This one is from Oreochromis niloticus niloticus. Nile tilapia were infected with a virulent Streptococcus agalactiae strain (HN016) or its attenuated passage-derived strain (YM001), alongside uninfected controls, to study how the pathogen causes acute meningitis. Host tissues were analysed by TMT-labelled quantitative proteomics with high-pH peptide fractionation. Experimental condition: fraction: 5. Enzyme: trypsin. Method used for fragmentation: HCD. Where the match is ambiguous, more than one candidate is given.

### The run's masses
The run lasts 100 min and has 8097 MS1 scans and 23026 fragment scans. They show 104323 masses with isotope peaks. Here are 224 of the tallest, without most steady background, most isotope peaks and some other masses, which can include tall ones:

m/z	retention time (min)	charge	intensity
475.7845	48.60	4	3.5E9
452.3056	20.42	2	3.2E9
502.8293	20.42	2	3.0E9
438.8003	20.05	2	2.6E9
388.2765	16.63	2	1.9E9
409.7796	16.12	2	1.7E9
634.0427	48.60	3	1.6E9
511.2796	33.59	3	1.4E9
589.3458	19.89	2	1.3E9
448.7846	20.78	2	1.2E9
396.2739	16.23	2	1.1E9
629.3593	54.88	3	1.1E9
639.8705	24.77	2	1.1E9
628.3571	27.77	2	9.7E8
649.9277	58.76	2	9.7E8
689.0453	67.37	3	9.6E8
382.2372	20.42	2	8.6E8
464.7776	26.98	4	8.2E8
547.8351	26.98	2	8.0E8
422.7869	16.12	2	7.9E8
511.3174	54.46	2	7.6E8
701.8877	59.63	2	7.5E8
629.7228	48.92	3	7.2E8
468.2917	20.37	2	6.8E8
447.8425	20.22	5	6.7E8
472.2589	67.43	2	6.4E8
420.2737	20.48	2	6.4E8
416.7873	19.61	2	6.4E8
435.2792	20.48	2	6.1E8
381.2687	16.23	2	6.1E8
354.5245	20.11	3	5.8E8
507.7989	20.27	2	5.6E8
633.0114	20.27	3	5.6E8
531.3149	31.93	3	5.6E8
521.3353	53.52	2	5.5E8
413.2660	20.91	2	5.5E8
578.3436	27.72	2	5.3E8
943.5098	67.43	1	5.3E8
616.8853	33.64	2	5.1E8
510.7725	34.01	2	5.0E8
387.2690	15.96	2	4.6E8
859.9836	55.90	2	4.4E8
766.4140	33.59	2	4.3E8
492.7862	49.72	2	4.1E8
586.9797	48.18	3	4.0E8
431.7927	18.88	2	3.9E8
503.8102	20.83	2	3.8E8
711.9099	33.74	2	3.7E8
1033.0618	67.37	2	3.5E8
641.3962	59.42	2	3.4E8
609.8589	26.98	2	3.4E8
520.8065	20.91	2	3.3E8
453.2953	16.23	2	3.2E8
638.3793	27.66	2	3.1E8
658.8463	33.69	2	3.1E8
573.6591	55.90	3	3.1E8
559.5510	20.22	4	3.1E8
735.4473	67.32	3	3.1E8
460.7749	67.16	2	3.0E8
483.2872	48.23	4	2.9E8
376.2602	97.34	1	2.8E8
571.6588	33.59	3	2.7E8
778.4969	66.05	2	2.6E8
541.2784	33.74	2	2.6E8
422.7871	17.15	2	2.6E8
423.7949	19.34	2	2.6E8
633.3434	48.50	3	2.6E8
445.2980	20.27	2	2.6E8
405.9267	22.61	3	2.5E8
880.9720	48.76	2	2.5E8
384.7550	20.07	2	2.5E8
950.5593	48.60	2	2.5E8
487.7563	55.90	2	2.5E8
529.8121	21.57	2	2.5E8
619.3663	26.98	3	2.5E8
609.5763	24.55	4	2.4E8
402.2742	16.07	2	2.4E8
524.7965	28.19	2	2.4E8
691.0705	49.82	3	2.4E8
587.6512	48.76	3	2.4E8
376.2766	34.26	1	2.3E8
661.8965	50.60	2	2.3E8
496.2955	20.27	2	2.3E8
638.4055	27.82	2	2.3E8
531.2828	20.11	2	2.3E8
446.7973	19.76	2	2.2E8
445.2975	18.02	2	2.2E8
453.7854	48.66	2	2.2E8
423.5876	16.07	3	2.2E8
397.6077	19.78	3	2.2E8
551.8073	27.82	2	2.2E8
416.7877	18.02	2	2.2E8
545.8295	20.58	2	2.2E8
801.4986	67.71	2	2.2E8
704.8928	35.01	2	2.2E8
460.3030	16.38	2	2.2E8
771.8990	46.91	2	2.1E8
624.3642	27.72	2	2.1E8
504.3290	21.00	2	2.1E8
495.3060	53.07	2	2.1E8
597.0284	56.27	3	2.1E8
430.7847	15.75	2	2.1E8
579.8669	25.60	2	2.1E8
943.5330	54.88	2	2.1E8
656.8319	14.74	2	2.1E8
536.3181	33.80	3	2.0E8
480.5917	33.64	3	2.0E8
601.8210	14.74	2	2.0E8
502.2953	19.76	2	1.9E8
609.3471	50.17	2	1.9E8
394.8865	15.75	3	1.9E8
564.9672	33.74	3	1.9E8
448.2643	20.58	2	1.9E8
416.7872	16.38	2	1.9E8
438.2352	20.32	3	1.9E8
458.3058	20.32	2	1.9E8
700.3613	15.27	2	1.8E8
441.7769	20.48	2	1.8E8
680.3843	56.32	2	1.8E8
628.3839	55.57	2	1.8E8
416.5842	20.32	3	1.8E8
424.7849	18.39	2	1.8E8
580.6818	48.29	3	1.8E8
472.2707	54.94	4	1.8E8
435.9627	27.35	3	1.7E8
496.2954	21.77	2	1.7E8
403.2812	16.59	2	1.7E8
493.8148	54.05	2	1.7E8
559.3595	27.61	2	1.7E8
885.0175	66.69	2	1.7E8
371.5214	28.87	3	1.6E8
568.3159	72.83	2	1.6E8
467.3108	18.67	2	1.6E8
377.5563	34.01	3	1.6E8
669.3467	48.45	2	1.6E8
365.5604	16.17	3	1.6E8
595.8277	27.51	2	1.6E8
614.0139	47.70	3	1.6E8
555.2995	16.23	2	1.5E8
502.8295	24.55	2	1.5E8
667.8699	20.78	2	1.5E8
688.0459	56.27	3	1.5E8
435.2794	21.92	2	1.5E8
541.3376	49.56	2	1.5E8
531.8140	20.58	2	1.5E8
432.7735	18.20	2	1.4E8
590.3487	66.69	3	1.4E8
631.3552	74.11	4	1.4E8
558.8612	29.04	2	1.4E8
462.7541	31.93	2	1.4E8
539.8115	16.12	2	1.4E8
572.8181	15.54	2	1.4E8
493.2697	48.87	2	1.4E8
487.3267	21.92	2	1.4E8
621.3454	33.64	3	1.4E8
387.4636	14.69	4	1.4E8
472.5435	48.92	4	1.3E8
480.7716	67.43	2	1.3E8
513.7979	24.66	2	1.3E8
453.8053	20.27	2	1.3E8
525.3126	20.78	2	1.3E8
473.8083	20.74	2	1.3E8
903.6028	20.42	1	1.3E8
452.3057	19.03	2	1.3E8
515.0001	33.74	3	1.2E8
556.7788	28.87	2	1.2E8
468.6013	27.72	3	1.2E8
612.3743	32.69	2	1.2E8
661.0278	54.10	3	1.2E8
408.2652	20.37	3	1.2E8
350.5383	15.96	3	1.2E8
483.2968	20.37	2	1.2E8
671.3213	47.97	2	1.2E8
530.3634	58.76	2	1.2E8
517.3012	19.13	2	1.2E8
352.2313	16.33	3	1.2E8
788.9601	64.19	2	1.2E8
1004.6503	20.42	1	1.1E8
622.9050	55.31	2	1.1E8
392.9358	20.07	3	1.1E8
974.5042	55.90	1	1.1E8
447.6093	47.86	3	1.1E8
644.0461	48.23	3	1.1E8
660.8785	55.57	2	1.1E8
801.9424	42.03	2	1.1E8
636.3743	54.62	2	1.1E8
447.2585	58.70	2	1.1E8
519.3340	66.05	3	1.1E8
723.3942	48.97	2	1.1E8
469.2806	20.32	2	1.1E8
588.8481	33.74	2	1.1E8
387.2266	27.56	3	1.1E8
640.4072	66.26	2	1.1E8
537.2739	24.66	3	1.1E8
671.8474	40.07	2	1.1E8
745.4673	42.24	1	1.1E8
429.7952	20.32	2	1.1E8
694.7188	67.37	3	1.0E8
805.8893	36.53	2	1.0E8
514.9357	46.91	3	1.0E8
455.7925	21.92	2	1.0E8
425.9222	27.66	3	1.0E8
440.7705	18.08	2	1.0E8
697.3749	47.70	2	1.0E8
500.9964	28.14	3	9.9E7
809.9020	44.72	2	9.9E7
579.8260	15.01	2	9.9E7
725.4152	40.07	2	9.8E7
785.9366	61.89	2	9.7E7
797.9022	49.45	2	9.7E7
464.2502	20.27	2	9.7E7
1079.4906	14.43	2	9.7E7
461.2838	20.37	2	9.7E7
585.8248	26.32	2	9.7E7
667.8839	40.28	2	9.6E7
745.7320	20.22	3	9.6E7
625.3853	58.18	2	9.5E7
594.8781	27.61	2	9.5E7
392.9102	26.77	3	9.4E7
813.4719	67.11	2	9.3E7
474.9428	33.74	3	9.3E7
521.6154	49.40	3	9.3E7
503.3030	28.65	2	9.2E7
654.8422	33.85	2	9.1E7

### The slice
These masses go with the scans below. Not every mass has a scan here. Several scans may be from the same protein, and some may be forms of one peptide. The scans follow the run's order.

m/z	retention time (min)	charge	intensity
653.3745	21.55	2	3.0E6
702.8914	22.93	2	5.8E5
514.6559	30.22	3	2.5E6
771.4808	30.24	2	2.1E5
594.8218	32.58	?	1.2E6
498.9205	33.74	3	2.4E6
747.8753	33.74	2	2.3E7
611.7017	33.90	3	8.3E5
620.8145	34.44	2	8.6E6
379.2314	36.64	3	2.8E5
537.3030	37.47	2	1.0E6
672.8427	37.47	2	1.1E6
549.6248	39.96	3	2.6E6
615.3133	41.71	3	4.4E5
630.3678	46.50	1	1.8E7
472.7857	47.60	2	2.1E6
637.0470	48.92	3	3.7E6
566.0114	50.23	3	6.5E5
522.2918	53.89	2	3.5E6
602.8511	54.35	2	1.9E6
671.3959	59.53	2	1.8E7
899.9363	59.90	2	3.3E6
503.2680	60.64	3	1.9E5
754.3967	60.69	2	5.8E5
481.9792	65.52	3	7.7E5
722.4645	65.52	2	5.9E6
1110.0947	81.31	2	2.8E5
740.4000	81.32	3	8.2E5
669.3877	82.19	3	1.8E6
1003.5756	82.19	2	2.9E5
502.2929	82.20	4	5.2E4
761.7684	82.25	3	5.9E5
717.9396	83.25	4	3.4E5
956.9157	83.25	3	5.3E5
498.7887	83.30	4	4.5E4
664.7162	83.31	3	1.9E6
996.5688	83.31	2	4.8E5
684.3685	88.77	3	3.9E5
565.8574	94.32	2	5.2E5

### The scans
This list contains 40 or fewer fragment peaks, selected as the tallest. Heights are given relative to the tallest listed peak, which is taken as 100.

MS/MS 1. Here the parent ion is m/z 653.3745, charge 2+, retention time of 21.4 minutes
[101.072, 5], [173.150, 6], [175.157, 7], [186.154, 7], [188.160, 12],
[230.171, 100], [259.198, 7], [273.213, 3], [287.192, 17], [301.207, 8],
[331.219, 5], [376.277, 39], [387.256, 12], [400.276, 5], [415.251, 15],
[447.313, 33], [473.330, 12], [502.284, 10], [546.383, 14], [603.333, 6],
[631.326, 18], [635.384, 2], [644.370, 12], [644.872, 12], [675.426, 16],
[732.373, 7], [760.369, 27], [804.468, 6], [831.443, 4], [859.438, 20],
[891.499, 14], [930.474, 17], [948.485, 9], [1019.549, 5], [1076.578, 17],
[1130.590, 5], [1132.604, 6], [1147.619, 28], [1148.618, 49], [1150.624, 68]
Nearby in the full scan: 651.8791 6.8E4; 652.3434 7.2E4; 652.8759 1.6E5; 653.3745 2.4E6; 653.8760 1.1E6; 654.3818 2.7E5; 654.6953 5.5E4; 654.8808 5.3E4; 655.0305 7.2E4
Assigned peaks:
* 101.072 = immonium Q
* 230.171 = whole tag
* 259.198 = a1+
* 287.192 = b1+
* 376.277 = y1+
* 387.256 = a2+
* 415.251 = b2+
* 447.313 = y2+
* 502.284 = b3+
* 546.383 = y3+
* 603.333 = a4+
* 631.326 = b4+
* 644.370 = p-H2O++
* 644.872 = p-H2O++ 13C
* 675.426 = y4+
* 732.373 = a5+
* 760.369 = b5+
* 804.468 = y5+
* 831.443 = a6+
* 859.438 = b6+
* 891.499 = y6+
* 930.474 = b7+
* 1019.549 = y7+
Candidates: {"(+229.16)-GQSEEVAK(+229.16)": "99%"}

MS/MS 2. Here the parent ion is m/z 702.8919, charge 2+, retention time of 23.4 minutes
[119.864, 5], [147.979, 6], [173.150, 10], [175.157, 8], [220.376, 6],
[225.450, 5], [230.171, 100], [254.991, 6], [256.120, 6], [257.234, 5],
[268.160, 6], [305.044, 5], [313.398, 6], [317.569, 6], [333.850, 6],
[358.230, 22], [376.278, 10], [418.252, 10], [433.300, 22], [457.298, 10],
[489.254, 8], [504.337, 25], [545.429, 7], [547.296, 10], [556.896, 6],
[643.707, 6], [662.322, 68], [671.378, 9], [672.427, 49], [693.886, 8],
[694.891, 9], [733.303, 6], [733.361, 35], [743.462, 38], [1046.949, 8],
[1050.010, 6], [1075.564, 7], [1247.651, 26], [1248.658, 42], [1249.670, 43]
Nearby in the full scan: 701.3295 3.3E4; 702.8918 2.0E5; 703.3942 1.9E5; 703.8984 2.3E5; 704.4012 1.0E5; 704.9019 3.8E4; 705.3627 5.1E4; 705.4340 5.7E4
Assigned peaks:
* 230.171 = whole tag
* 376.278 = y1+
* 418.252 = b2+
* 433.300 = y2+
* 504.337 = y3+
* 547.296 = b3+
* 662.322 = b4+
* 672.427 = y5+
* 693.886 = p-H2O++
* 733.361 = b5+
* 743.462 = y6+
Candidates: {"(+229.16)-TSEDAPAAGK(+229.16)": "99%"}

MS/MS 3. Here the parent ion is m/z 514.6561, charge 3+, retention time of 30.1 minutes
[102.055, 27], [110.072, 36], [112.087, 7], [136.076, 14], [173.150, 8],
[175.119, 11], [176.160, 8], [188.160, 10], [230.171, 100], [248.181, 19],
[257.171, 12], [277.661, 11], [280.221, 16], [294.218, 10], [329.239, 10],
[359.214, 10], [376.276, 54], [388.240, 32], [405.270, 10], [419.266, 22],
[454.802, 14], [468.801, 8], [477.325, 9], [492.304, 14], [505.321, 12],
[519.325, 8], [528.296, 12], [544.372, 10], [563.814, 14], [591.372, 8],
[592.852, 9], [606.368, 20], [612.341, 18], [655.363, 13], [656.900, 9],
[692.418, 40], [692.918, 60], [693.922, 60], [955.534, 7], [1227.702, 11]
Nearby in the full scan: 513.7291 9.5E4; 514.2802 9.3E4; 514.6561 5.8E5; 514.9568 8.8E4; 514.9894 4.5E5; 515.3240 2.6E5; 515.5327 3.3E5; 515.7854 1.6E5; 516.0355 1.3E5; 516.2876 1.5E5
Assigned peaks:
* 102.055 = immonium E
* 136.076 = immonium Y
* 230.171 = whole tag
* 294.218 = b1++
* 376.276 = y1+
* 419.266 = b3++
* 468.801 = b4++
* 505.321 = y2+
* 519.325 = b5++
* 606.368 = y3+
* 955.534 = y6+
Candidates: {"(+229.16)-K(+229.16)YSVTEK(+229.16)": "99%"}

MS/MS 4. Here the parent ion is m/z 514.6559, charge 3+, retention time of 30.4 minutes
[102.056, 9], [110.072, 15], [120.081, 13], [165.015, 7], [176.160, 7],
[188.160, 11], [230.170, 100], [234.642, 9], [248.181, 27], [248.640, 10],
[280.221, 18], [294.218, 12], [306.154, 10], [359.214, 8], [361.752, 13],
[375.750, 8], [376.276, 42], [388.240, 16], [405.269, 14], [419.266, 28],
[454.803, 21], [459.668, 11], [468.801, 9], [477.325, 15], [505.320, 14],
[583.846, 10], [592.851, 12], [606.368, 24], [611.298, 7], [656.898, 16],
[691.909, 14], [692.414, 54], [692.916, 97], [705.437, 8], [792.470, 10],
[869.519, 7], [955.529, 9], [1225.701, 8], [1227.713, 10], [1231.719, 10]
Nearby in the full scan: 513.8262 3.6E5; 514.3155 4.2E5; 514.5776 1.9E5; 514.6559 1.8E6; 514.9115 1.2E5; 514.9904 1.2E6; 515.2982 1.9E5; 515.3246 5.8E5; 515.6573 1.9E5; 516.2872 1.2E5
The same precursor as scan 3 and at about the same time. Recurring here: that scan's b1++, b3++, b4++, y1+, y2+, y3+ and y6+.
Assigned peaks:
* 102.056 = immonium E
* 230.170 = whole tag
* 294.218 = b1++
* 375.750 = b2++
* 376.276 = y1+
* 419.266 = b3++
* 468.801 = b4++
* 505.320 = y2+
* 583.846 = b6++
* 606.368 = y3+
* 705.437 = y4+
* 792.470 = y5+
* 955.529 = y6+
Candidates: {"(+229.16)-K(+229.16)YSVTEK(+229.16)": "99%"}

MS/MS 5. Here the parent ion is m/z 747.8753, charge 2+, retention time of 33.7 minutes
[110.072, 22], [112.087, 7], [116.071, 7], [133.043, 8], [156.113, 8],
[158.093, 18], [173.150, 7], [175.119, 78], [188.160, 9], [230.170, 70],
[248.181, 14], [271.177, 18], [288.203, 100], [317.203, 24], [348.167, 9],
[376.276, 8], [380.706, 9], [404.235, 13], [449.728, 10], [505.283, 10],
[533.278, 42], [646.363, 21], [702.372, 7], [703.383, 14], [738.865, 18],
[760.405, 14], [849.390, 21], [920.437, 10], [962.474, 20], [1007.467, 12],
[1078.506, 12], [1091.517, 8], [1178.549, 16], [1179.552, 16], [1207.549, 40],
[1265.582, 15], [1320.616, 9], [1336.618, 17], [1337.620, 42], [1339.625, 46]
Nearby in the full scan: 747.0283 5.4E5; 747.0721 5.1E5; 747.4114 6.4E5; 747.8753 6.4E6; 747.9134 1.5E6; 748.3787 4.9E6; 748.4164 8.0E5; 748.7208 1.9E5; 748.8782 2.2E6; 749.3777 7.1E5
Assigned peaks:
* 112.087 = immonium R-NH3
* 133.043 = immonium C(cam)
* 158.093 = y1-NH3+
* 175.119 = y1+
* 230.170 = whole tag
* 271.177 = y2-NH3+
* 288.203 = y2+
* 317.203 = b1+
* 404.235 = b2+
* 505.283 = a3+
* 533.278 = b3+
* 646.363 = b4+
* 703.383 = b5+
* 738.865 = p-H2O++
* 760.405 = b6+
* 849.390 = y8+
* 920.437 = b7+
* 962.474 = y9+
* 1007.467 = b8+
* 1078.506 = b9+
* 1091.517 = y10+
* 1178.549 = y11+
* 1179.552 = a10+
* 1207.549 = b10+
Candidates: {"(+229.16)-SSELGGC(+57.02)SAEIR": "99%"}

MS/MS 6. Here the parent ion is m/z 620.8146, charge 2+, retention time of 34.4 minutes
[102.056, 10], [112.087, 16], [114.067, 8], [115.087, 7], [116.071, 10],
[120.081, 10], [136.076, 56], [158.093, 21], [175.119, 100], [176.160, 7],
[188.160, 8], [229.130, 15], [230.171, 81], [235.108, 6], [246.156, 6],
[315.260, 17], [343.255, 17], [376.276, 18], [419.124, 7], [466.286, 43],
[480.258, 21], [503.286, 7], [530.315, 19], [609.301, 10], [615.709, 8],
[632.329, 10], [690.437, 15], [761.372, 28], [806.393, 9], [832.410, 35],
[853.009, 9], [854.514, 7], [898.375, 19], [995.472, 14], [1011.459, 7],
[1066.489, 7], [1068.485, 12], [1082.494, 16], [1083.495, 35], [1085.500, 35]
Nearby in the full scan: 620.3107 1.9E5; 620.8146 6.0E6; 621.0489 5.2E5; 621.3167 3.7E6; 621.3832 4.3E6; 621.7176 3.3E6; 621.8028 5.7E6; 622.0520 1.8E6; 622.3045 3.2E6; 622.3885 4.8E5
Assigned peaks:
* 102.056 = immonium E
* 112.087 = immonium R-NH3
* 136.076 = immonium Y
* 158.093 = y1-NH3+
* 175.119 = y1+
* 229.130 = y2-NH3+
* 230.171 = whole tag
* 235.108 = internal-AY
* 246.156 = y2+
* 315.260 = a1+
* 343.255 = b1+
* 419.124 = internal-C(+57.02)EE
* 480.258 = y4+
* 503.286 = b2+
* 609.301 = y5+
* 632.329 = b3+
* 761.372 = b4+
* 832.410 = b5+
* 898.375 = y7+
* 995.472 = b6+
Candidates: {"(+229.16)-IC(+57.02)EEAYAR": "99%"}

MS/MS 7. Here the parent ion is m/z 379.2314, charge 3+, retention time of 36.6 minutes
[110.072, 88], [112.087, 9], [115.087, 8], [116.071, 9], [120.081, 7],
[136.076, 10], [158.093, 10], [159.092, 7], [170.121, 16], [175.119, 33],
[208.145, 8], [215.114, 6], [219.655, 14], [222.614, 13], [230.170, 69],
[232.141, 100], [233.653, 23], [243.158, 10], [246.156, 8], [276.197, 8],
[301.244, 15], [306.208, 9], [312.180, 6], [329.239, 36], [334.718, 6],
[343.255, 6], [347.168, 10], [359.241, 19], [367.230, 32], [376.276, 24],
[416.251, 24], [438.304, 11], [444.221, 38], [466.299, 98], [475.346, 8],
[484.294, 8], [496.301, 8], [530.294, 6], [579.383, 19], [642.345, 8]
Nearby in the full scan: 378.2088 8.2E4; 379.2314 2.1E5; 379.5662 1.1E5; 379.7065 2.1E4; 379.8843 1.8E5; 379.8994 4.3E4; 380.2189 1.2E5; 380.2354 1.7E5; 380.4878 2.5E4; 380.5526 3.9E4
Assigned peaks:
* 110.072 = immonium H
* 112.087 = immonium R-NH3
* 158.093 = y1-NH3+
* 175.119 = y1+
* 215.114 = y2-NH3+
* 222.614 = y4++
* 230.170 = whole tag
* 232.141 = y2+
* 233.653 = b2++
* 301.244 = a1+
* 329.239 = b1+
* 347.168 = y3+
* 438.304 = a2+
* 444.221 = y4+
* 466.299 = b2+
* 579.383 = b3+
Candidates: {"(+229.16)-VHLIPDGR": "99%"}

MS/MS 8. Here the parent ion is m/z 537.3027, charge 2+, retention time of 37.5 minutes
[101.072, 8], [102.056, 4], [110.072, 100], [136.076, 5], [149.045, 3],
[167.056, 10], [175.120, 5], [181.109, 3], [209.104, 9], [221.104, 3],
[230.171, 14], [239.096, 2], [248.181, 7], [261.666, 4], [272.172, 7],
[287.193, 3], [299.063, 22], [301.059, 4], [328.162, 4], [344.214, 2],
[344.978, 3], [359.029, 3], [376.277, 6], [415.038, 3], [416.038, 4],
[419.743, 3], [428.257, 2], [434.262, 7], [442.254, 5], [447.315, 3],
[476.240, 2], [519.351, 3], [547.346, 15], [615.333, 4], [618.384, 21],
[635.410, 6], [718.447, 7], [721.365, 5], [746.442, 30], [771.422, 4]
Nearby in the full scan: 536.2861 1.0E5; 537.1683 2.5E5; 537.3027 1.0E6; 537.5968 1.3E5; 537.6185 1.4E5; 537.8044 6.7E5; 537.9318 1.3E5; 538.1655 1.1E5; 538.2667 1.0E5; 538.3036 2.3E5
Assigned peaks:
* 101.072 = immonium Q
* 102.056 = y1-H2O+
* 110.072 = immonium H
* 181.109 = internal-HA-CO
* 209.104 = internal-HA
* 230.171 = whole tag
* 287.193 = b1+
* 328.162 = y3+
* 434.262 = b2+
* 442.254 = b6++
* 519.351 = a3+
* 547.346 = b3+
* 618.384 = b4+
* 718.447 = a5+
* 746.442 = b5+
Candidates: {"(+229.16)-GFLAQHAT": "75%"}

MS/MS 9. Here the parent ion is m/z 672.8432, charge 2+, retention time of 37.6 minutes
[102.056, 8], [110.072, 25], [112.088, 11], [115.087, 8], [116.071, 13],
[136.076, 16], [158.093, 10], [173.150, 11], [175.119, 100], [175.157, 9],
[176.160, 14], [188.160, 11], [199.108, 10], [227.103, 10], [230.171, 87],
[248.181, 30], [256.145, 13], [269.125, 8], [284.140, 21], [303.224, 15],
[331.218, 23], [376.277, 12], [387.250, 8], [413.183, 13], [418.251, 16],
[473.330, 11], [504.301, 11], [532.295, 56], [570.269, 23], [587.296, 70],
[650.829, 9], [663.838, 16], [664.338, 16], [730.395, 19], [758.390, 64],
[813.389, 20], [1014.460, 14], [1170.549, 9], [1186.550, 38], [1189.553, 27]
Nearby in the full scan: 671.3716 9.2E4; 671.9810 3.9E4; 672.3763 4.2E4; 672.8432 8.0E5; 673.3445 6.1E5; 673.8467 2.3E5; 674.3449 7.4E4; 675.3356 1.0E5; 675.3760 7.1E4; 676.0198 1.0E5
Assigned peaks:
* 102.056 = immonium E
* 112.088 = immonium R-NH3
* 158.093 = y1-NH3+
* 175.119 = y1+
* 199.108 = internal-PE-CO
* 227.103 = internal-PE
* 230.171 = whole tag
* 256.145 = internal-PW-CO
* 284.140 = internal-PW
* 303.224 = a1+
* 331.218 = b1+
* 413.183 = internal-EPW
* 418.251 = b2+
* 504.301 = a3+
* 532.295 = b3+
* 570.269 = y4-NH3+
* 587.296 = y4+
* 663.838 = p-H2O++
* 664.338 = p-H2O++ 13C
* 730.395 = a5+
* 758.390 = b5+
* 813.389 = y6+
* 1014.460 = y8+
Candidates: {"(+229.16)-TSNPEPWER": "98%"}

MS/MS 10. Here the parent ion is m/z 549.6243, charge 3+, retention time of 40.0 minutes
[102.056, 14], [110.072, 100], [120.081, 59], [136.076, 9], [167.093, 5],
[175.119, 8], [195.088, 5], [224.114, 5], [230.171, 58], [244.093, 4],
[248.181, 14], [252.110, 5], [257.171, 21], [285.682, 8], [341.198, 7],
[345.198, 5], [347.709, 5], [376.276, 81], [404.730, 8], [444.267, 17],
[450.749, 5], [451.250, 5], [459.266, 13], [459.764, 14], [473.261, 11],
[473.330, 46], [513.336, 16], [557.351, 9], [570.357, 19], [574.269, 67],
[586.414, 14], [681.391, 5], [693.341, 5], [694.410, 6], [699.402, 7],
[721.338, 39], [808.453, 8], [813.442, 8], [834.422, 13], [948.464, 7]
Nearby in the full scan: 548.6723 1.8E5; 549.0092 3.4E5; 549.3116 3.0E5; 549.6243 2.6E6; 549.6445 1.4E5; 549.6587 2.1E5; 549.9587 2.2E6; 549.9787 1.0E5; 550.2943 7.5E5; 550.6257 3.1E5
Assigned peaks:
* 102.056 = immonium E
* 110.072 = immonium H
* 120.081 = immonium F
* 167.093 = internal-GH-CO
* 195.088 = internal-GH
* 230.171 = whole tag
* 244.093 = internal-NE
* 257.171 = y2++
* 285.682 = y3++
* 341.198 = y4-H2O++
* 345.198 = b1+
* 376.276 = y1+
* 513.336 = y2+
* 570.357 = y3+
* 574.269 = b3+
* 681.391 = y4-H2O+
* 693.341 = a4+
* 699.402 = y4+
* 721.338 = b4+
* 813.442 = y5+
* 834.422 = b5+
* 948.464 = b6+
Candidates: {"(+229.16)-DNDFLNEGHK(+229.16)": "99%"}

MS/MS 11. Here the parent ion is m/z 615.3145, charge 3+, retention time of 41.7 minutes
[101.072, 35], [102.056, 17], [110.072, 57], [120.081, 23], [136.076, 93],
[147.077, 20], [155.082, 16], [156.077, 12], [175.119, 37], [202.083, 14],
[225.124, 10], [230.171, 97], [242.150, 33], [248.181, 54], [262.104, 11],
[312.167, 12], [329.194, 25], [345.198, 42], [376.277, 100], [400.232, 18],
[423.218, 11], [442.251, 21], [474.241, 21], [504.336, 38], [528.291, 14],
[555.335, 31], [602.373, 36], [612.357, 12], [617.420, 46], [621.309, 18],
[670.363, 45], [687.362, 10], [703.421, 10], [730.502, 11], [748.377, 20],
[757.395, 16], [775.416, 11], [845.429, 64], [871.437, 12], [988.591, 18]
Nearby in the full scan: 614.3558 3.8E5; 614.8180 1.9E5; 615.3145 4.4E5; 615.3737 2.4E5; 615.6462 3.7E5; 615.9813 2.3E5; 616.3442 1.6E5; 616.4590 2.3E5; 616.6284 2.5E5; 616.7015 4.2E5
Assigned peaks:
* 101.072 = immonium Q
* 136.076 = immonium Y
* 175.119 = y1+
* 230.171 = whole tag
* 312.167 = y3-NH3+
* 329.194 = y3+
* 345.198 = b1+
* 400.232 = y4+
* 423.218 = y8++
* 442.251 = b2+
* 528.291 = y5+
* 555.335 = b3+
* 670.363 = b4+
* 748.377 = y7+
* 757.395 = b5+
* 845.429 = y8+
* 871.437 = b6+
Candidates: {"(+229.16)-DPLDSNQPGYQAPGR": "90%"}

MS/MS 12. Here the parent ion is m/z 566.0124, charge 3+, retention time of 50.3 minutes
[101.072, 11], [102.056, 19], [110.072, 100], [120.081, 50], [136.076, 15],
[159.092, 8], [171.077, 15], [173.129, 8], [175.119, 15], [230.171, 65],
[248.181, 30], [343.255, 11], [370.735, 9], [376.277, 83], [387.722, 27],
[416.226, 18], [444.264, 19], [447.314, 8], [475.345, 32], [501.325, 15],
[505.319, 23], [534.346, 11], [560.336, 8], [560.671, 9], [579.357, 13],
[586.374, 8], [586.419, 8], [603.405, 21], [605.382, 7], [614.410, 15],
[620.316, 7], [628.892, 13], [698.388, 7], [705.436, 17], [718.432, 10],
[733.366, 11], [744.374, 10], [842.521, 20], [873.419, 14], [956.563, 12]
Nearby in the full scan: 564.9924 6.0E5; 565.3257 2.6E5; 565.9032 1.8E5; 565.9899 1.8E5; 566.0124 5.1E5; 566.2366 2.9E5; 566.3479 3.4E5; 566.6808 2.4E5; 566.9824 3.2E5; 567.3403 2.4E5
Assigned peaks:
* 101.072 = immonium Q
* 110.072 = immonium H
* 230.171 = whole tag
* 343.255 = b1+
* 370.735 = y4++
* 376.277 = y1+
* 475.345 = y2+
* 501.325 = b3+
* 560.336 = p-NH3+++
* 560.671 = p-NH3+++ 13C
* 586.374 = y3-NH3+
* 586.419 = a4+
* 603.405 = y3+
* 614.410 = b4+
* 842.521 = b6+
* 956.563 = b7+
Candidates: {"(+229.16)-LASIIDNHQVK(+229.16)": "99%"}

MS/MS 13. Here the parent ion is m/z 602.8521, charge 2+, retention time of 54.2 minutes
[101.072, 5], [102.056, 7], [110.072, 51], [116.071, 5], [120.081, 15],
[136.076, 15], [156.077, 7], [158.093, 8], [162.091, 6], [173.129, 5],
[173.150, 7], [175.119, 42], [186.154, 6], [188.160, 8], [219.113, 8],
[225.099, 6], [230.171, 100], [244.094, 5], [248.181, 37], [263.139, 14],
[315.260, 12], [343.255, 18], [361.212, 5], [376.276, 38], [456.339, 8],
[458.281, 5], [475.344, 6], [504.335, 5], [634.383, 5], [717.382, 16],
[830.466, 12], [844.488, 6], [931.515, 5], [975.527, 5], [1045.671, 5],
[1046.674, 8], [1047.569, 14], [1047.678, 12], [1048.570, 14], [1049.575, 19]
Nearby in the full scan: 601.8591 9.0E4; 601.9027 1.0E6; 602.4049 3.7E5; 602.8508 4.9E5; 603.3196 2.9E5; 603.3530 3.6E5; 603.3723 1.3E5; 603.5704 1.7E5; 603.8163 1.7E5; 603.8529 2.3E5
Assigned peaks:
* 102.056 = immonium E
* 158.093 = y1-NH3+
* 175.119 = y1+
* 230.171 = whole tag
* 361.212 = b1+
* 717.382 = b4+
* 830.466 = b5+
* 844.488 = y7+
* 931.515 = b6+
Candidates: {"(+229.16)-MNELITVR": "85%"}

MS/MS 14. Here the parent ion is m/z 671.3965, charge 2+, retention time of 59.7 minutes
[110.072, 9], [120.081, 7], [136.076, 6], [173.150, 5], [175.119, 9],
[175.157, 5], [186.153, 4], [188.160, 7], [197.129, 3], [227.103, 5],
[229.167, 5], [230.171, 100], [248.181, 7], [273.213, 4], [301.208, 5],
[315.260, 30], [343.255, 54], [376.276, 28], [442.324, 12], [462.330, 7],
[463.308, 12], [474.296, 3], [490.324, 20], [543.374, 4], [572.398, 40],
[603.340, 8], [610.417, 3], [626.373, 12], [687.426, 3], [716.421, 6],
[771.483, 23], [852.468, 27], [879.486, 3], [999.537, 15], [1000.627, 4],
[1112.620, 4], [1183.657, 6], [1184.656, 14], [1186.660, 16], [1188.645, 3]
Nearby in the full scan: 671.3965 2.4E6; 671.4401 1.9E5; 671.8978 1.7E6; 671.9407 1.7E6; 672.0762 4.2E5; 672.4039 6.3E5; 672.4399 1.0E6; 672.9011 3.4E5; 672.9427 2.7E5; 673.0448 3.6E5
Assigned peaks:
* 120.081 = immonium F
* 136.076 = immonium Y
* 227.103 = internal-PE
* 230.171 = whole tag
* 315.260 = a1+
* 343.255 = b1+
* 376.276 = y1+
* 462.330 = a2+
* 463.308 = y2+
* 490.324 = b2+
* 626.373 = y3+
* 716.421 = b4+
* 852.468 = y5+
* 879.486 = b5+
* 999.537 = y6+
Candidates: {"(+229.16)-LFPEYSK(+229.16)": "70%"}

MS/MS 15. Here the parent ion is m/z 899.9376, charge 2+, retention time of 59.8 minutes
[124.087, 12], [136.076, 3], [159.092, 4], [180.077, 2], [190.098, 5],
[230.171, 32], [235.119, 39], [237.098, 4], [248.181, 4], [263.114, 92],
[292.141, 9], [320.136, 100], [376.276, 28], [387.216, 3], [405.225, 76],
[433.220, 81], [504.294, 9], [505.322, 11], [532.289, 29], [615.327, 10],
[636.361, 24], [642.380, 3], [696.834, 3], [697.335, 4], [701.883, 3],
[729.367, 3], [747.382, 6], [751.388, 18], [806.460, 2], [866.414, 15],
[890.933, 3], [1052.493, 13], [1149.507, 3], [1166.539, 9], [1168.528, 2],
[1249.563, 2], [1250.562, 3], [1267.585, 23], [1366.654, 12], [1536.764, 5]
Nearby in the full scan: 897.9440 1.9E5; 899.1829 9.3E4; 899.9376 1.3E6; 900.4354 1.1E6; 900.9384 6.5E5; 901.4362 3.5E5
Assigned peaks: -
Candidates: unknown

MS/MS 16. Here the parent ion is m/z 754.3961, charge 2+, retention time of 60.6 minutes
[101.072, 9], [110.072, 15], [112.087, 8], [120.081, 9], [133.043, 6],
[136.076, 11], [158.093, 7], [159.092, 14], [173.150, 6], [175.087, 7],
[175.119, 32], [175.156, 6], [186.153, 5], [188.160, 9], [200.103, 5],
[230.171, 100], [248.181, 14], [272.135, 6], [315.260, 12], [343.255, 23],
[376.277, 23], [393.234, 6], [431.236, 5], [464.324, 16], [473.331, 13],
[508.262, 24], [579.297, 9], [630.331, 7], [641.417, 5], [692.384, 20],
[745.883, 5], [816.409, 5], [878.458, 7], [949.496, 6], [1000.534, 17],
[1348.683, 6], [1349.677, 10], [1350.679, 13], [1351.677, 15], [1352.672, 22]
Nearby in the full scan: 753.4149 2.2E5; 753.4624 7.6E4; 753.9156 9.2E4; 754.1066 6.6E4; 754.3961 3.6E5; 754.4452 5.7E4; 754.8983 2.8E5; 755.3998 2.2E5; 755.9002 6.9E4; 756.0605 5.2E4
Assigned peaks:
* 101.072 = immonium Q
* 112.087 = immonium R-NH3
* 136.076 = immonium Y
* 158.093 = y1-NH3+
* 159.092 = immonium W
* 175.119 = y1+
* 230.171 = whole tag
* 272.135 = y2-NH3+
* 393.234 = b1+
* 431.236 = y4+
* 508.262 = b2+
* 579.297 = b3+
* 630.331 = y6+
* 692.384 = b4+
* 745.883 = p-NH3++
* 816.409 = y7+
* 878.458 = b5+
* 949.496 = b6+
* 1000.534 = y9+
Candidates: {"(+229.16)-YDALWAQAANR": "99%"}

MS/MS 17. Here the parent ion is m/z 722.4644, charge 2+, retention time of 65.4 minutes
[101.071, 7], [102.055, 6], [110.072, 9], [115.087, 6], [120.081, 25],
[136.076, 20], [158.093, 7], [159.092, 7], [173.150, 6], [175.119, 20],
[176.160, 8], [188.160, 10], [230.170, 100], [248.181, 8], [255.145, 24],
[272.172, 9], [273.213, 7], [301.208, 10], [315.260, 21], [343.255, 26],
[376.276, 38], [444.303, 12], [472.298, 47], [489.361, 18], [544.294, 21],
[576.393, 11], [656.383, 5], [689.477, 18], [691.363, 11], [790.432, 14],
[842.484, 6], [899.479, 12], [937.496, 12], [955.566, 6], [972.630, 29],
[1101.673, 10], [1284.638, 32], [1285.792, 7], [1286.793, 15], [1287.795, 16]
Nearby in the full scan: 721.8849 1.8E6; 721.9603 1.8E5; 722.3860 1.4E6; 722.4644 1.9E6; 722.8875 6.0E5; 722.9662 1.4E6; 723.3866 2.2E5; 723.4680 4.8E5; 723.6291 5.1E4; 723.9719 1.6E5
Assigned peaks:
* 102.055 = immonium E
* 230.170 = whole tag
* 315.260 = a1+
* 343.255 = b1+
* 376.276 = y1+
* 444.303 = a2+
* 472.298 = b2+
* 489.361 = y2+
* 656.383 = b4+
* 689.477 = y4+
* 842.484 = b6+
* 955.566 = b7+
* 972.630 = y7+
* 1101.673 = y8+
Candidates: {"(+229.16)-IEPSVSLLK(+229.16)": "99%"}
Probable co-eluting peptide: (+229.16)-AQDFVFYAPR, 2+, precursor 721.88. Ions: y1+ 175.119, y2+ 272.172, b3+ 544.294, b4+ 691.363, b5+ 790.432, y7+ 899.479, b6+ 937.496

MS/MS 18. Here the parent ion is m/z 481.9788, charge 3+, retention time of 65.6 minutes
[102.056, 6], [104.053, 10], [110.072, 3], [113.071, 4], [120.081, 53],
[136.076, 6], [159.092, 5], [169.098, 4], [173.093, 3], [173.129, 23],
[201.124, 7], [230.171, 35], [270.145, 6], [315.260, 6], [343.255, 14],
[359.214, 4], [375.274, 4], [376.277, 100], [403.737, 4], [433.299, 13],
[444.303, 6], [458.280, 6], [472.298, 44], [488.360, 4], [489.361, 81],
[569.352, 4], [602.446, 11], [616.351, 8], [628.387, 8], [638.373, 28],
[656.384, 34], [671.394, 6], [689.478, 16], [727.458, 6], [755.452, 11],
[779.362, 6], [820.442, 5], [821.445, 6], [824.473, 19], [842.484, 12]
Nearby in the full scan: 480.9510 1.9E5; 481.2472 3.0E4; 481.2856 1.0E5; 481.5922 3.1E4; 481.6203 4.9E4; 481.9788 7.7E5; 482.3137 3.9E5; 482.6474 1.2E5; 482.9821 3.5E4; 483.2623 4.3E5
Same neutral mass as scan 17, at another charge and at about the same time. The peaks in common include that scan's b1+, b2+, b4+, b6+, y1+, y2+ and y4+.
Assigned peaks:
* 102.056 = immonium E
* 173.129 = internal-SL-CO
* 201.124 = internal-SL
* 230.171 = whole tag
* 315.260 = a1+
* 343.255 = b1+
* 376.277 = y1+
* 444.303 = a2+
* 472.298 = b2+
* 489.361 = y2+
* 569.352 = b3+
* 602.446 = y3+
* 628.387 = a4+
* 638.373 = b4-H2O+
* 656.384 = b4+
* 689.478 = y4+
* 727.458 = a5+
* 755.452 = b5+
* 824.473 = b6-H2O+
* 842.484 = b6+
Candidates: {"(+229.16)-IEPSVSLLK(+229.16)": "99%"}

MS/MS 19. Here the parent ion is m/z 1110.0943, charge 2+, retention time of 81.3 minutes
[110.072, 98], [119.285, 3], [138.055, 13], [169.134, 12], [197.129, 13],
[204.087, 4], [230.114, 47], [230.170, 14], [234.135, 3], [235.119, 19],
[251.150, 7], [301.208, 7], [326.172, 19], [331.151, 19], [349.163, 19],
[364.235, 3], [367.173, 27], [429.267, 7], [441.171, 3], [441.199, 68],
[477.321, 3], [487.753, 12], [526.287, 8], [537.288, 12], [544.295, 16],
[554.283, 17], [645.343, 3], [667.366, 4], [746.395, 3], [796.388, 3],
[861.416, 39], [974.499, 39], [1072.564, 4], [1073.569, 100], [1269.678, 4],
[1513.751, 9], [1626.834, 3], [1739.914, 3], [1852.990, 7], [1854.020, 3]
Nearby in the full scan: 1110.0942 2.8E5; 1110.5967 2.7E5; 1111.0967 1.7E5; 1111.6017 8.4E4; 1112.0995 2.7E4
Assigned peaks:
* 110.072 = immonium H
* 169.134 = internal-VP-CO
* 197.129 = internal-VP
* 230.114 = y2+
* 230.170 = whole tag
* 235.119 = internal-HP
* 251.150 = internal-IH
* 301.208 = b1+
* 326.172 = internal-PVE
* 349.163 = y3-H2O+
* 364.235 = internal-LIH
* 367.173 = y3+
* 429.267 = b2+
* 441.199 = internal-PVED
* 477.321 = internal-ILIH
* 526.287 = b3-H2O+
* 544.295 = b3+
* 554.283 = internal-PVEDI
* 645.343 = b4+
* 667.366 = internal-PVEDIL
* 746.395 = b5+
* 861.416 = b6+
* 974.499 = b7+
* 1073.569 = b8+
* 1269.678 = b10+
* 1513.751 = b12+
* 1626.834 = b13+
* 1739.914 = b14+
* 1852.990 = b15+
Candidates: {"(+229.16)-AQDTTDIVPVEDILIHPN": "99%"}

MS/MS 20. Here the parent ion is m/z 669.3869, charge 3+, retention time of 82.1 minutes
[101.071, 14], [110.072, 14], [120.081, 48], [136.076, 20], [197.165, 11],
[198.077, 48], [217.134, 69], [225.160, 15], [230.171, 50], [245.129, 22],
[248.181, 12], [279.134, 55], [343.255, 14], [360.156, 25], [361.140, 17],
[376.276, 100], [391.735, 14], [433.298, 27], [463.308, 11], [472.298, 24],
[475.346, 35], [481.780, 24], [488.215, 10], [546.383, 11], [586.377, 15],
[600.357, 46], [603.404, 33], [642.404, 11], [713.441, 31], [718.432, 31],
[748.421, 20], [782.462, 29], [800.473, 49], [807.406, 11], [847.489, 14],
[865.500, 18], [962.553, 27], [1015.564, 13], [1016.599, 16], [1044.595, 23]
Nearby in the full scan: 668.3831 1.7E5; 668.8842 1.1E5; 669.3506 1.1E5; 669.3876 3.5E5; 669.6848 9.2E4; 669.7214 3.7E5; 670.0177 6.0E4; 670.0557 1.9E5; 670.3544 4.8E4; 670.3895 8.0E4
Assigned peaks:
* 101.071 = immonium Q
* 120.081 = immonium F
* 217.134 = internal-PF-CO
* 230.171 = whole tag
* 245.129 = internal-PF
* 343.255 = b1+
* 360.156 = internal-PFD
* 376.276 = y1+
* 472.298 = b2+
* 475.346 = y2+
* 481.780 = y6++
* 488.215 = internal-PFDQ
* 586.377 = y3-NH3+
* 600.357 = b3+
* 603.404 = y3+
* 713.441 = b4+
* 718.432 = y4+
* 782.462 = b5-H2O+
* 800.473 = b5+
* 847.489 = y5-H2O+
* 865.500 = y5+
* 962.553 = y6+
* 1016.599 = a7+
* 1044.595 = b7+
Candidates: {"(+229.16)-IEQLSPFPFDQVK(+229.16)": "99%"}

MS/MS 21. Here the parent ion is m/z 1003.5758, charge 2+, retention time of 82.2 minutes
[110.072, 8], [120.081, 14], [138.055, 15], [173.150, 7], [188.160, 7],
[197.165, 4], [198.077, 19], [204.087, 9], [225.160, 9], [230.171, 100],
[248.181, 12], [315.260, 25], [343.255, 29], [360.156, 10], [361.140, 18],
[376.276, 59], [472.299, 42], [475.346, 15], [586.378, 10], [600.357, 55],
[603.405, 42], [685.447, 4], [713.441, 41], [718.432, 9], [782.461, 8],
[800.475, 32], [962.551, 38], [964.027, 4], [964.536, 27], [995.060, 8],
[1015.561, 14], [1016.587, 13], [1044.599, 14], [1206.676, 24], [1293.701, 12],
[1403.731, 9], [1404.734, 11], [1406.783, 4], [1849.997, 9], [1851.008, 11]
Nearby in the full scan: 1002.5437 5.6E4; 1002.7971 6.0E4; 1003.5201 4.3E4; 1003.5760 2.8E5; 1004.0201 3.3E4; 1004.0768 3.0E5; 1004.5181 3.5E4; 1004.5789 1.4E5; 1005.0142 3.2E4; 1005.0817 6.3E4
Same neutral mass as scan 20, in a different charge state and at about the same time. Shared peaks include that scan's b4+, b5+, b7+, y1+, y2+, y3+, y4+ and y6+.
Assigned peaks:
* 120.081 = immonium F
* 230.171 = whole tag
* 315.260 = a1+
* 343.255 = b1+
* 360.156 = internal-PFD
* 376.276 = y1+
* 472.299 = b2+
* 475.346 = y2+
* 586.378 = y3-NH3+
* 600.357 = b3+
* 603.405 = y3+
* 685.447 = a4+
* 713.441 = b4+
* 718.432 = y4+
* 782.461 = b5-H2O+
* 800.475 = b5+
* 962.551 = y6+
* 995.060 = p-NH3++
* 1044.599 = b7+
* 1206.676 = y8+
* 1293.701 = y9+
* 1406.783 = y10+
Candidates: {"(+229.16)-IEQLSPFPFDQVK(+229.16)": "99%"}

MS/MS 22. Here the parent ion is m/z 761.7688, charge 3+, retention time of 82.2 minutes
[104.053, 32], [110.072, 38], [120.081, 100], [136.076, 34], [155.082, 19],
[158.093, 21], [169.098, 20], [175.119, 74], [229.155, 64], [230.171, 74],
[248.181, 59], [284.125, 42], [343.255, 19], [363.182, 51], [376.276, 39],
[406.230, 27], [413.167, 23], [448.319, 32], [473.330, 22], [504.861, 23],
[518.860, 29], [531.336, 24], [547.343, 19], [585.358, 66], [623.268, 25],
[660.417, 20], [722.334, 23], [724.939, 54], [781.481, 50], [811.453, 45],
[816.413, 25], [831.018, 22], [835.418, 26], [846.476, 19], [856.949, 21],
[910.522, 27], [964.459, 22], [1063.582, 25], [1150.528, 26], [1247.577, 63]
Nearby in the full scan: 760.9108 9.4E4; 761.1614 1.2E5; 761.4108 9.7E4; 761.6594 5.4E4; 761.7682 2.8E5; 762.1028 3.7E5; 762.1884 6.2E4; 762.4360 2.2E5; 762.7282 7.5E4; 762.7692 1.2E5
Assigned peaks:
* 104.053 = immonium M
* 158.093 = y1-NH3+
* 175.119 = y1+
* 230.171 = whole tag
* 284.125 = internal-PGE
* 343.255 = b1+
* 363.182 = y3+
* 413.167 = internal-PGEE
* 518.860 = b7++
* 623.268 = y5+
* 660.417 = b10++
* 722.334 = y6+
* 724.939 = b11++
* 781.481 = b12++
* 831.018 = b13++
* 835.418 = y7+
* 964.459 = y8+
* 1150.528 = y10+
* 1247.577 = y11+
Candidates: {"(+229.16)-LLRPTLLPGEELVMEGMR": "99%"}

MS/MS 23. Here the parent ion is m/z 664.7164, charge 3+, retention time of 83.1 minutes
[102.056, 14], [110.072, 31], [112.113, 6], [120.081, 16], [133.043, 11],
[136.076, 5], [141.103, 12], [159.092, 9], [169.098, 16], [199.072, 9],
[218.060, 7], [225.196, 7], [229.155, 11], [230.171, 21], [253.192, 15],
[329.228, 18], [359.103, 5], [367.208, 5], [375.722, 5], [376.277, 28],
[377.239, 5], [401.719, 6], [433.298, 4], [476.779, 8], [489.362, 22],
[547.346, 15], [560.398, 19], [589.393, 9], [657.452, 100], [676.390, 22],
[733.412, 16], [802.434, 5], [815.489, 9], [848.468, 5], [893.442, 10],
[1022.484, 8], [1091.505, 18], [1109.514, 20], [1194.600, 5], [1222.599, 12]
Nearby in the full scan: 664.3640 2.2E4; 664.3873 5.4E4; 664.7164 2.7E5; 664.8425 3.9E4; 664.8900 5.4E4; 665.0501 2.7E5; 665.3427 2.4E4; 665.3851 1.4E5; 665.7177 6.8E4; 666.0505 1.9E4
Assigned peaks:
* 102.056 = immonium E
* 120.081 = immonium F
* 133.043 = immonium C(cam)
* 141.103 = internal-PA-CO
* 169.098 = internal-PA
* 218.060 = internal-GC(+57.02)
* 230.171 = whole tag
* 329.228 = y4++
* 376.277 = y1+
* 377.239 = b1+
* 489.362 = y2+
* 547.346 = b3+
* 560.398 = y3+
* 657.452 = y4+
* 676.390 = b4+
* 733.412 = b5+
* 893.442 = b6+
* 1022.484 = b7+
* 1091.505 = b8-H2O+
* 1109.514 = b8+
* 1194.600 = a9+
* 1222.599 = b9+
Candidates: {"(+229.16)-FGLEGC(+57.02)ESLIPALK(+229.16)": "99%"}

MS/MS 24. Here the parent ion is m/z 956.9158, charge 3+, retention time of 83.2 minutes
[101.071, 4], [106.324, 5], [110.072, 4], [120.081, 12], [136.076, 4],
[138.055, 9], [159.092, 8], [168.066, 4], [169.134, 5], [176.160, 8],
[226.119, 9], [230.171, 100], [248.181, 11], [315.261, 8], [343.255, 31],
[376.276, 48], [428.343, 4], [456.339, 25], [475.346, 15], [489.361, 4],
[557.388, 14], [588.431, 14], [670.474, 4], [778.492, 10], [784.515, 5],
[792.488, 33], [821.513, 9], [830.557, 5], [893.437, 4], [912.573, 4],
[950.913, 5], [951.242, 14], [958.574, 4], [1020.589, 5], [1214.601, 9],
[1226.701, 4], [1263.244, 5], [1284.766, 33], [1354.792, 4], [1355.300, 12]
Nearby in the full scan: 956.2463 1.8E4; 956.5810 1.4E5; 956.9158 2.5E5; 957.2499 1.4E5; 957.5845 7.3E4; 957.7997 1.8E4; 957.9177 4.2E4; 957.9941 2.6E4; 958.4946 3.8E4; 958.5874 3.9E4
Assigned peaks:
* 101.071 = immonium Q
* 159.092 = immonium W
* 230.171 = whole tag
* 315.261 = a1+
* 343.255 = b1+
* 376.276 = y1+
* 428.343 = a2+
* 456.339 = b2+
* 475.346 = y2+
* 557.388 = b3+
* 588.431 = y3+
* 670.474 = b4+
* 784.515 = b5+
* 792.488 = b9++
* 821.513 = y10++
* 830.557 = y5+
* 912.573 = b6+
* 950.913 = p-NH3+++
* 951.242 = p-NH3+++ 13C
* 1226.701 = b8+
* 1263.244 = y17++
* 1284.766 = y9+
Candidates: {"(+229.16)-LITINQQWK(+229.16)PVEELEIVK(+229.16) with an M+1 precursor": "99%"}

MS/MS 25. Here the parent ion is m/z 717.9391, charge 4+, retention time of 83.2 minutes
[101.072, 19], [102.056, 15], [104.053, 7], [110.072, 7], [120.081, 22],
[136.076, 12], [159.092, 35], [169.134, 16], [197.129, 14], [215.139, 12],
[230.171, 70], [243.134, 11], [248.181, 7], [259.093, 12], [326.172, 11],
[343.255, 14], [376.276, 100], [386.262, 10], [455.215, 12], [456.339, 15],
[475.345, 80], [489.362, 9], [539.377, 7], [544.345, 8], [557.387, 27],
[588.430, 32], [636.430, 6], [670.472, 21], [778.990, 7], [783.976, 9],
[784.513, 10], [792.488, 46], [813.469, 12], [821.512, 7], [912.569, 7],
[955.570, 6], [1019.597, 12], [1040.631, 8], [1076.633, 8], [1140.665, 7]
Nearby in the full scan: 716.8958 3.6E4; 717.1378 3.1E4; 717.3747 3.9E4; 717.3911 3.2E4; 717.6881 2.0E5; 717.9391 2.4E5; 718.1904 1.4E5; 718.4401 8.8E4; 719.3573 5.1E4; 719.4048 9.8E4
Assigned peaks:
* 101.072 = immonium Q
* 102.056 = immonium E
* 159.092 = immonium W
* 169.134 = internal-PV-CO
* 197.129 = internal-PV
* 215.139 = internal-IT
* 230.171 = whole tag
* 243.134 = internal-EL
* 259.093 = internal-EE
* 326.172 = internal-PVE
* 343.255 = b1+
* 376.276 = y1+
* 455.215 = internal-PVEE
* 456.339 = b2+
* 475.345 = y2+
* 539.377 = b3-H2O+
* 544.345 = internal-WK(+229.16)
* 557.387 = b3+
* 588.430 = y3+
* 670.472 = b4+
* 783.976 = b9-NH3++
* 784.513 = b5+
* 792.488 = b9++
* 821.512 = y10++
* 912.569 = b6+
* 1019.597 = b13++
* 1040.631 = b7+
* 1140.665 = b15++
Candidates: {"(+229.16)-LITINQQWK(+229.16)PVEELEIVK(+229.16) with an M+1 precursor": "99%"}

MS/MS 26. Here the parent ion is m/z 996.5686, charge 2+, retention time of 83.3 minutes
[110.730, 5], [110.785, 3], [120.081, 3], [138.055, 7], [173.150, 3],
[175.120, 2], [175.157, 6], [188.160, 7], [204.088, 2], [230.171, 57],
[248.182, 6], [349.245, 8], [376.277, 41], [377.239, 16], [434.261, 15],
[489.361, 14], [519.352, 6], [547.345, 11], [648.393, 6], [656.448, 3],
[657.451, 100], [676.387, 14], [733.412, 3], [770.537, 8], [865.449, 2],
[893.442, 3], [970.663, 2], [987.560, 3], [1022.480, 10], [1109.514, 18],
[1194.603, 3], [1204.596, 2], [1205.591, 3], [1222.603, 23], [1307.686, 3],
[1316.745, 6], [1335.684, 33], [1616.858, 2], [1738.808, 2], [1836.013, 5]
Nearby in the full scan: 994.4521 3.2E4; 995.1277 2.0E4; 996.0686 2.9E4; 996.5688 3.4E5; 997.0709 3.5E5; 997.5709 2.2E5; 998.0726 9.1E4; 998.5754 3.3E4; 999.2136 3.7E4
Same neutral mass as scan 23, at another charge and at about the same time. Recurring here: that scan's b5+, b6+, b7+, b8+, b9+, y1+, y2+ and y4+.
Assigned peaks:
* 120.081 = immonium F
* 230.171 = whole tag
* 349.245 = a1+
* 376.277 = y1+
* 377.239 = b1+
* 434.261 = b2+
* 489.361 = y2+
* 519.352 = a3+
* 547.345 = b3+
* 648.393 = a4+
* 657.451 = y4+
* 676.387 = b4+
* 733.412 = b5+
* 770.537 = y5+
* 865.449 = a6+
* 893.442 = b6+
* 987.560 = p-H2O++
* 1022.480 = b7+
* 1109.514 = b8+
* 1194.603 = a9+
* 1204.596 = b9-H2O+
* 1205.591 = b9-H2O+ 13C
* 1222.603 = b9+
* 1307.686 = a10+
* 1316.745 = y10+
* 1335.684 = b10+
* 1616.858 = b13+
Candidates: {"(+229.16)-FGLEGC(+57.02)ESLIPALK(+229.16)": "99%"}

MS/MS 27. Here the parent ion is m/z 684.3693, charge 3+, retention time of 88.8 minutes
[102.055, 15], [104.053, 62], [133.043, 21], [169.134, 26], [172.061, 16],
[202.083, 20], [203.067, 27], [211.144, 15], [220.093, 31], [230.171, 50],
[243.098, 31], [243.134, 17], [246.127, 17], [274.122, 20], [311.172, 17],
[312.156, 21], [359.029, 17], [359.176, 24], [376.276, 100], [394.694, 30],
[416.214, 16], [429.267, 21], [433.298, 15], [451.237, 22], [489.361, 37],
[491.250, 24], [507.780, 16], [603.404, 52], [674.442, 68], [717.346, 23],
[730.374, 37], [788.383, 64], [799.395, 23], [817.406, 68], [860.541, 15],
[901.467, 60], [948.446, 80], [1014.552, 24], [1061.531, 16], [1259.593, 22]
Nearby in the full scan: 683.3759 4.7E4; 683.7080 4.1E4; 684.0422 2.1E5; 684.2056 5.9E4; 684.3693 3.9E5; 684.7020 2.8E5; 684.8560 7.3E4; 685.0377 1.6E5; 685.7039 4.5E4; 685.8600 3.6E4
Assigned peaks:
* 102.055 = immonium E
* 104.053 = immonium M
* 203.067 = internal-DS
* 230.171 = whole tag
* 243.134 = internal-LE
* 376.276 = y1+
* 429.267 = b2+
* 489.361 = y2+
* 603.404 = y3+
* 674.442 = y4+
* 730.374 = b4+
* 799.395 = b5-H2O+
* 817.406 = b5+
* 860.541 = y6+
* 948.446 = b6+
* 1061.531 = b7+
* 1259.593 = b9-H2O+
Candidates: {"(+229.16)-QAWDSMLESVANLK(+229.16) with an M+1 precursor": "90%"}

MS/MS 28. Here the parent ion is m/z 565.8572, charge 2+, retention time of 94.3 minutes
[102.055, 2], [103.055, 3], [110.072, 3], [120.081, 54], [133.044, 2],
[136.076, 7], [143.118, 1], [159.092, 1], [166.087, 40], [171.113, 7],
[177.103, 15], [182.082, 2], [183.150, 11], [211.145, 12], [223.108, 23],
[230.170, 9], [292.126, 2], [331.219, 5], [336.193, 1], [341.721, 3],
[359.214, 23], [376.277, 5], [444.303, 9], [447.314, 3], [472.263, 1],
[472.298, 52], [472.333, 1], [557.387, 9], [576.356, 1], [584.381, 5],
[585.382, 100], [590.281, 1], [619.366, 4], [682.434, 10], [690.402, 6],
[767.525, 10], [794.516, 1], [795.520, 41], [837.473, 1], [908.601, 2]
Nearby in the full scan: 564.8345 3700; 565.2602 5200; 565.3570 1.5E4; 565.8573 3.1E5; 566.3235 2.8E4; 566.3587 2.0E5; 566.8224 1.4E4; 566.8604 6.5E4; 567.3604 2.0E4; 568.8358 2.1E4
Assigned peaks:
* 102.055 = immonium E
* 120.081 = immonium F
* 143.118 = internal-IG-CO
* 166.087 = y1+
* 171.113 = internal-IG
* 183.150 = internal-IP-CO
* 211.145 = internal-IP
* 223.108 = y2+
* 230.170 = whole tag
* 331.219 = a1+
* 336.193 = y3+
* 359.214 = b1+
* 444.303 = a2+
* 472.298 = b2+
* 557.387 = a3+
* 585.382 = b3+
* 682.434 = b4+
* 767.525 = a5+
* 795.520 = b5+
* 908.601 = b6+
Candidates: {"(+229.16)-ELIPLIGF": "99%"}

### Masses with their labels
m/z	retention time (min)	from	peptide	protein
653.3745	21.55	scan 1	(+229.16)-GQSEEVAK(+229.16)	RPL24
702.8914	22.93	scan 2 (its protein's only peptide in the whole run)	(+229.16)-TSEDAPAAGK(+229.16)	CLP1 (rests on one peptide)
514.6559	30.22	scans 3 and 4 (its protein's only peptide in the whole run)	(+229.16)-K(+229.16)YSVTEK(+229.16)	BCAP31 (rests on one peptide)
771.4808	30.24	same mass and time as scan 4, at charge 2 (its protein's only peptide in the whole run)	(+229.16)-K(+229.16)YSVTEK(+229.16)	BCAP31 (rests on one peptide)
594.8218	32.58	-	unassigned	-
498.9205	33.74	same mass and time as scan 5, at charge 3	(+229.16)-SSELGGC(+57.02)SAEIR	LMAN2
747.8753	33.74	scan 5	(+229.16)-SSELGGC(+57.02)SAEIR	LMAN2
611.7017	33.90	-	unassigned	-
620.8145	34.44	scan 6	(+229.16)-IC(+57.02)EEAYAR	OGDH
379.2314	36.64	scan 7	(+229.16)-VHLIPDGR	SBF1
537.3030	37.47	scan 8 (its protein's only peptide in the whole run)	(+229.16)-GFLAQHAT (uncertain)	ENY2, if the peptide is right (rests on one peptide)
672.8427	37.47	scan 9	(+229.16)-TSNPEPWER	C15orf48
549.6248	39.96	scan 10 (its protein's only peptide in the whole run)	(+229.16)-DNDFLNEGHK(+229.16)	PIP4K2B (rests on one peptide)
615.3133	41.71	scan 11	(+229.16)-DPLDSNQPGYQAPGR	Ribonuclease P/MRP 25 subunit-like (I3KYF1)
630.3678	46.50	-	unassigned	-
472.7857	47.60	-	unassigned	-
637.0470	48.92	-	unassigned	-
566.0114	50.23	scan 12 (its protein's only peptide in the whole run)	(+229.16)-LASIIDNHQVK(+229.16)	MYBBP1A (rests on one peptide)
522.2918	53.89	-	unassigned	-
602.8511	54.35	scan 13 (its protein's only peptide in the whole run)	(+229.16)-MNELITVR	NOSIP (rests on one peptide)
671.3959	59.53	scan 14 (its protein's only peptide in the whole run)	(+229.16)-LFPEYSK(+229.16) (uncertain)	ctsa, if the peptide is right (rests on one peptide)
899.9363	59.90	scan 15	unassigned	-
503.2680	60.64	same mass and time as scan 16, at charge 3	(+229.16)-YDALWAQAANR	Ribonuclease P/MRP 25 subunit-like (I3KYF1)
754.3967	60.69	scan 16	(+229.16)-YDALWAQAANR	Ribonuclease P/MRP 25 subunit-like (I3KYF1)
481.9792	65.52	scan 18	(+229.16)-IEPSVSLLK(+229.16)	LMAN2
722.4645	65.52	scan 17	(+229.16)-IEPSVSLLK(+229.16)	LMAN2
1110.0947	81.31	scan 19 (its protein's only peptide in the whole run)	(+229.16)-AQDTTDIVPVEDILIHPN	cfi (rests on one peptide)
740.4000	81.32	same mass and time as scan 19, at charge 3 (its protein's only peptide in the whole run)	(+229.16)-AQDTTDIVPVEDILIHPN	cfi (rests on one peptide)
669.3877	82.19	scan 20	(+229.16)-IEQLSPFPFDQVK(+229.16)	OGDH
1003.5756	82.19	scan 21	(+229.16)-IEQLSPFPFDQVK(+229.16)	OGDH
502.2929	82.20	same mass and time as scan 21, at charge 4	(+229.16)-IEQLSPFPFDQVK(+229.16)	OGDH
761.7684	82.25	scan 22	(+229.16)-LLRPTLLPGEELVMEGMR	SBF1
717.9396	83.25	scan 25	(+229.16)-LITINQQWK(+229.16)PVEELEIVK(+229.16) with an M+1 precursor	C15orf48
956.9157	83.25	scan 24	(+229.16)-LITINQQWK(+229.16)PVEELEIVK(+229.16) with an M+1 precursor	C15orf48
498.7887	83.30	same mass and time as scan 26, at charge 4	(+229.16)-FGLEGC(+57.02)ESLIPALK(+229.16)	OGDH
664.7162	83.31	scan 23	(+229.16)-FGLEGC(+57.02)ESLIPALK(+229.16)	OGDH
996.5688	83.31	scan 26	(+229.16)-FGLEGC(+57.02)ESLIPALK(+229.16)	OGDH
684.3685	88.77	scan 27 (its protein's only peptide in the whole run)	(+229.16)-QAWDSMLESVANLK(+229.16) with an M+1 precursor	MYBBP1A (rests on one peptide)
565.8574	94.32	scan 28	(+229.16)-ELIPLIGF	C15orf48

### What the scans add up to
- Scans 5, 17 and 18: 2 peptides of Lectin, mannose-binding 2 (LMAN2, A0A669ERV7). These scans cover residues 207-218 and 303-311 of its 367 residues.
- Scans 6, 20, 21, 23 and 26: 3 peptides of 2-oxoglutarate dehydrogenase complex component E1 (OGDH, A0A669EFN8). These scans cover residues 299-312, 574-581 and 934-946 of its 1029 residues.
- Scans 7 and 22: 2 peptides of SET binding factor 1 (SBF1, A0A669EKZ1). These scans cover residues 911-936 of its 1945 residues.
- Scans 9, 24, 25 and 28: 3 peptides of Chromosome 15 open reading frame 48 (C15orf48, A0A669CE62). These scans cover residues 13-20, 47-55 and 64-81 of its 85 residues.
- Scans 11 and 16: 2 peptides of Ribonuclease P/MRP 25 subunit-like (I3KYF1). These scans cover residues 151-176 of its 221 residues.
- Scans 12 and 27: 2 peptides of MYB binding protein (P160) 1a (MYBBP1A, I3KLB0). These scans cover residues 458-468 and 586-599 of its 1262 residues.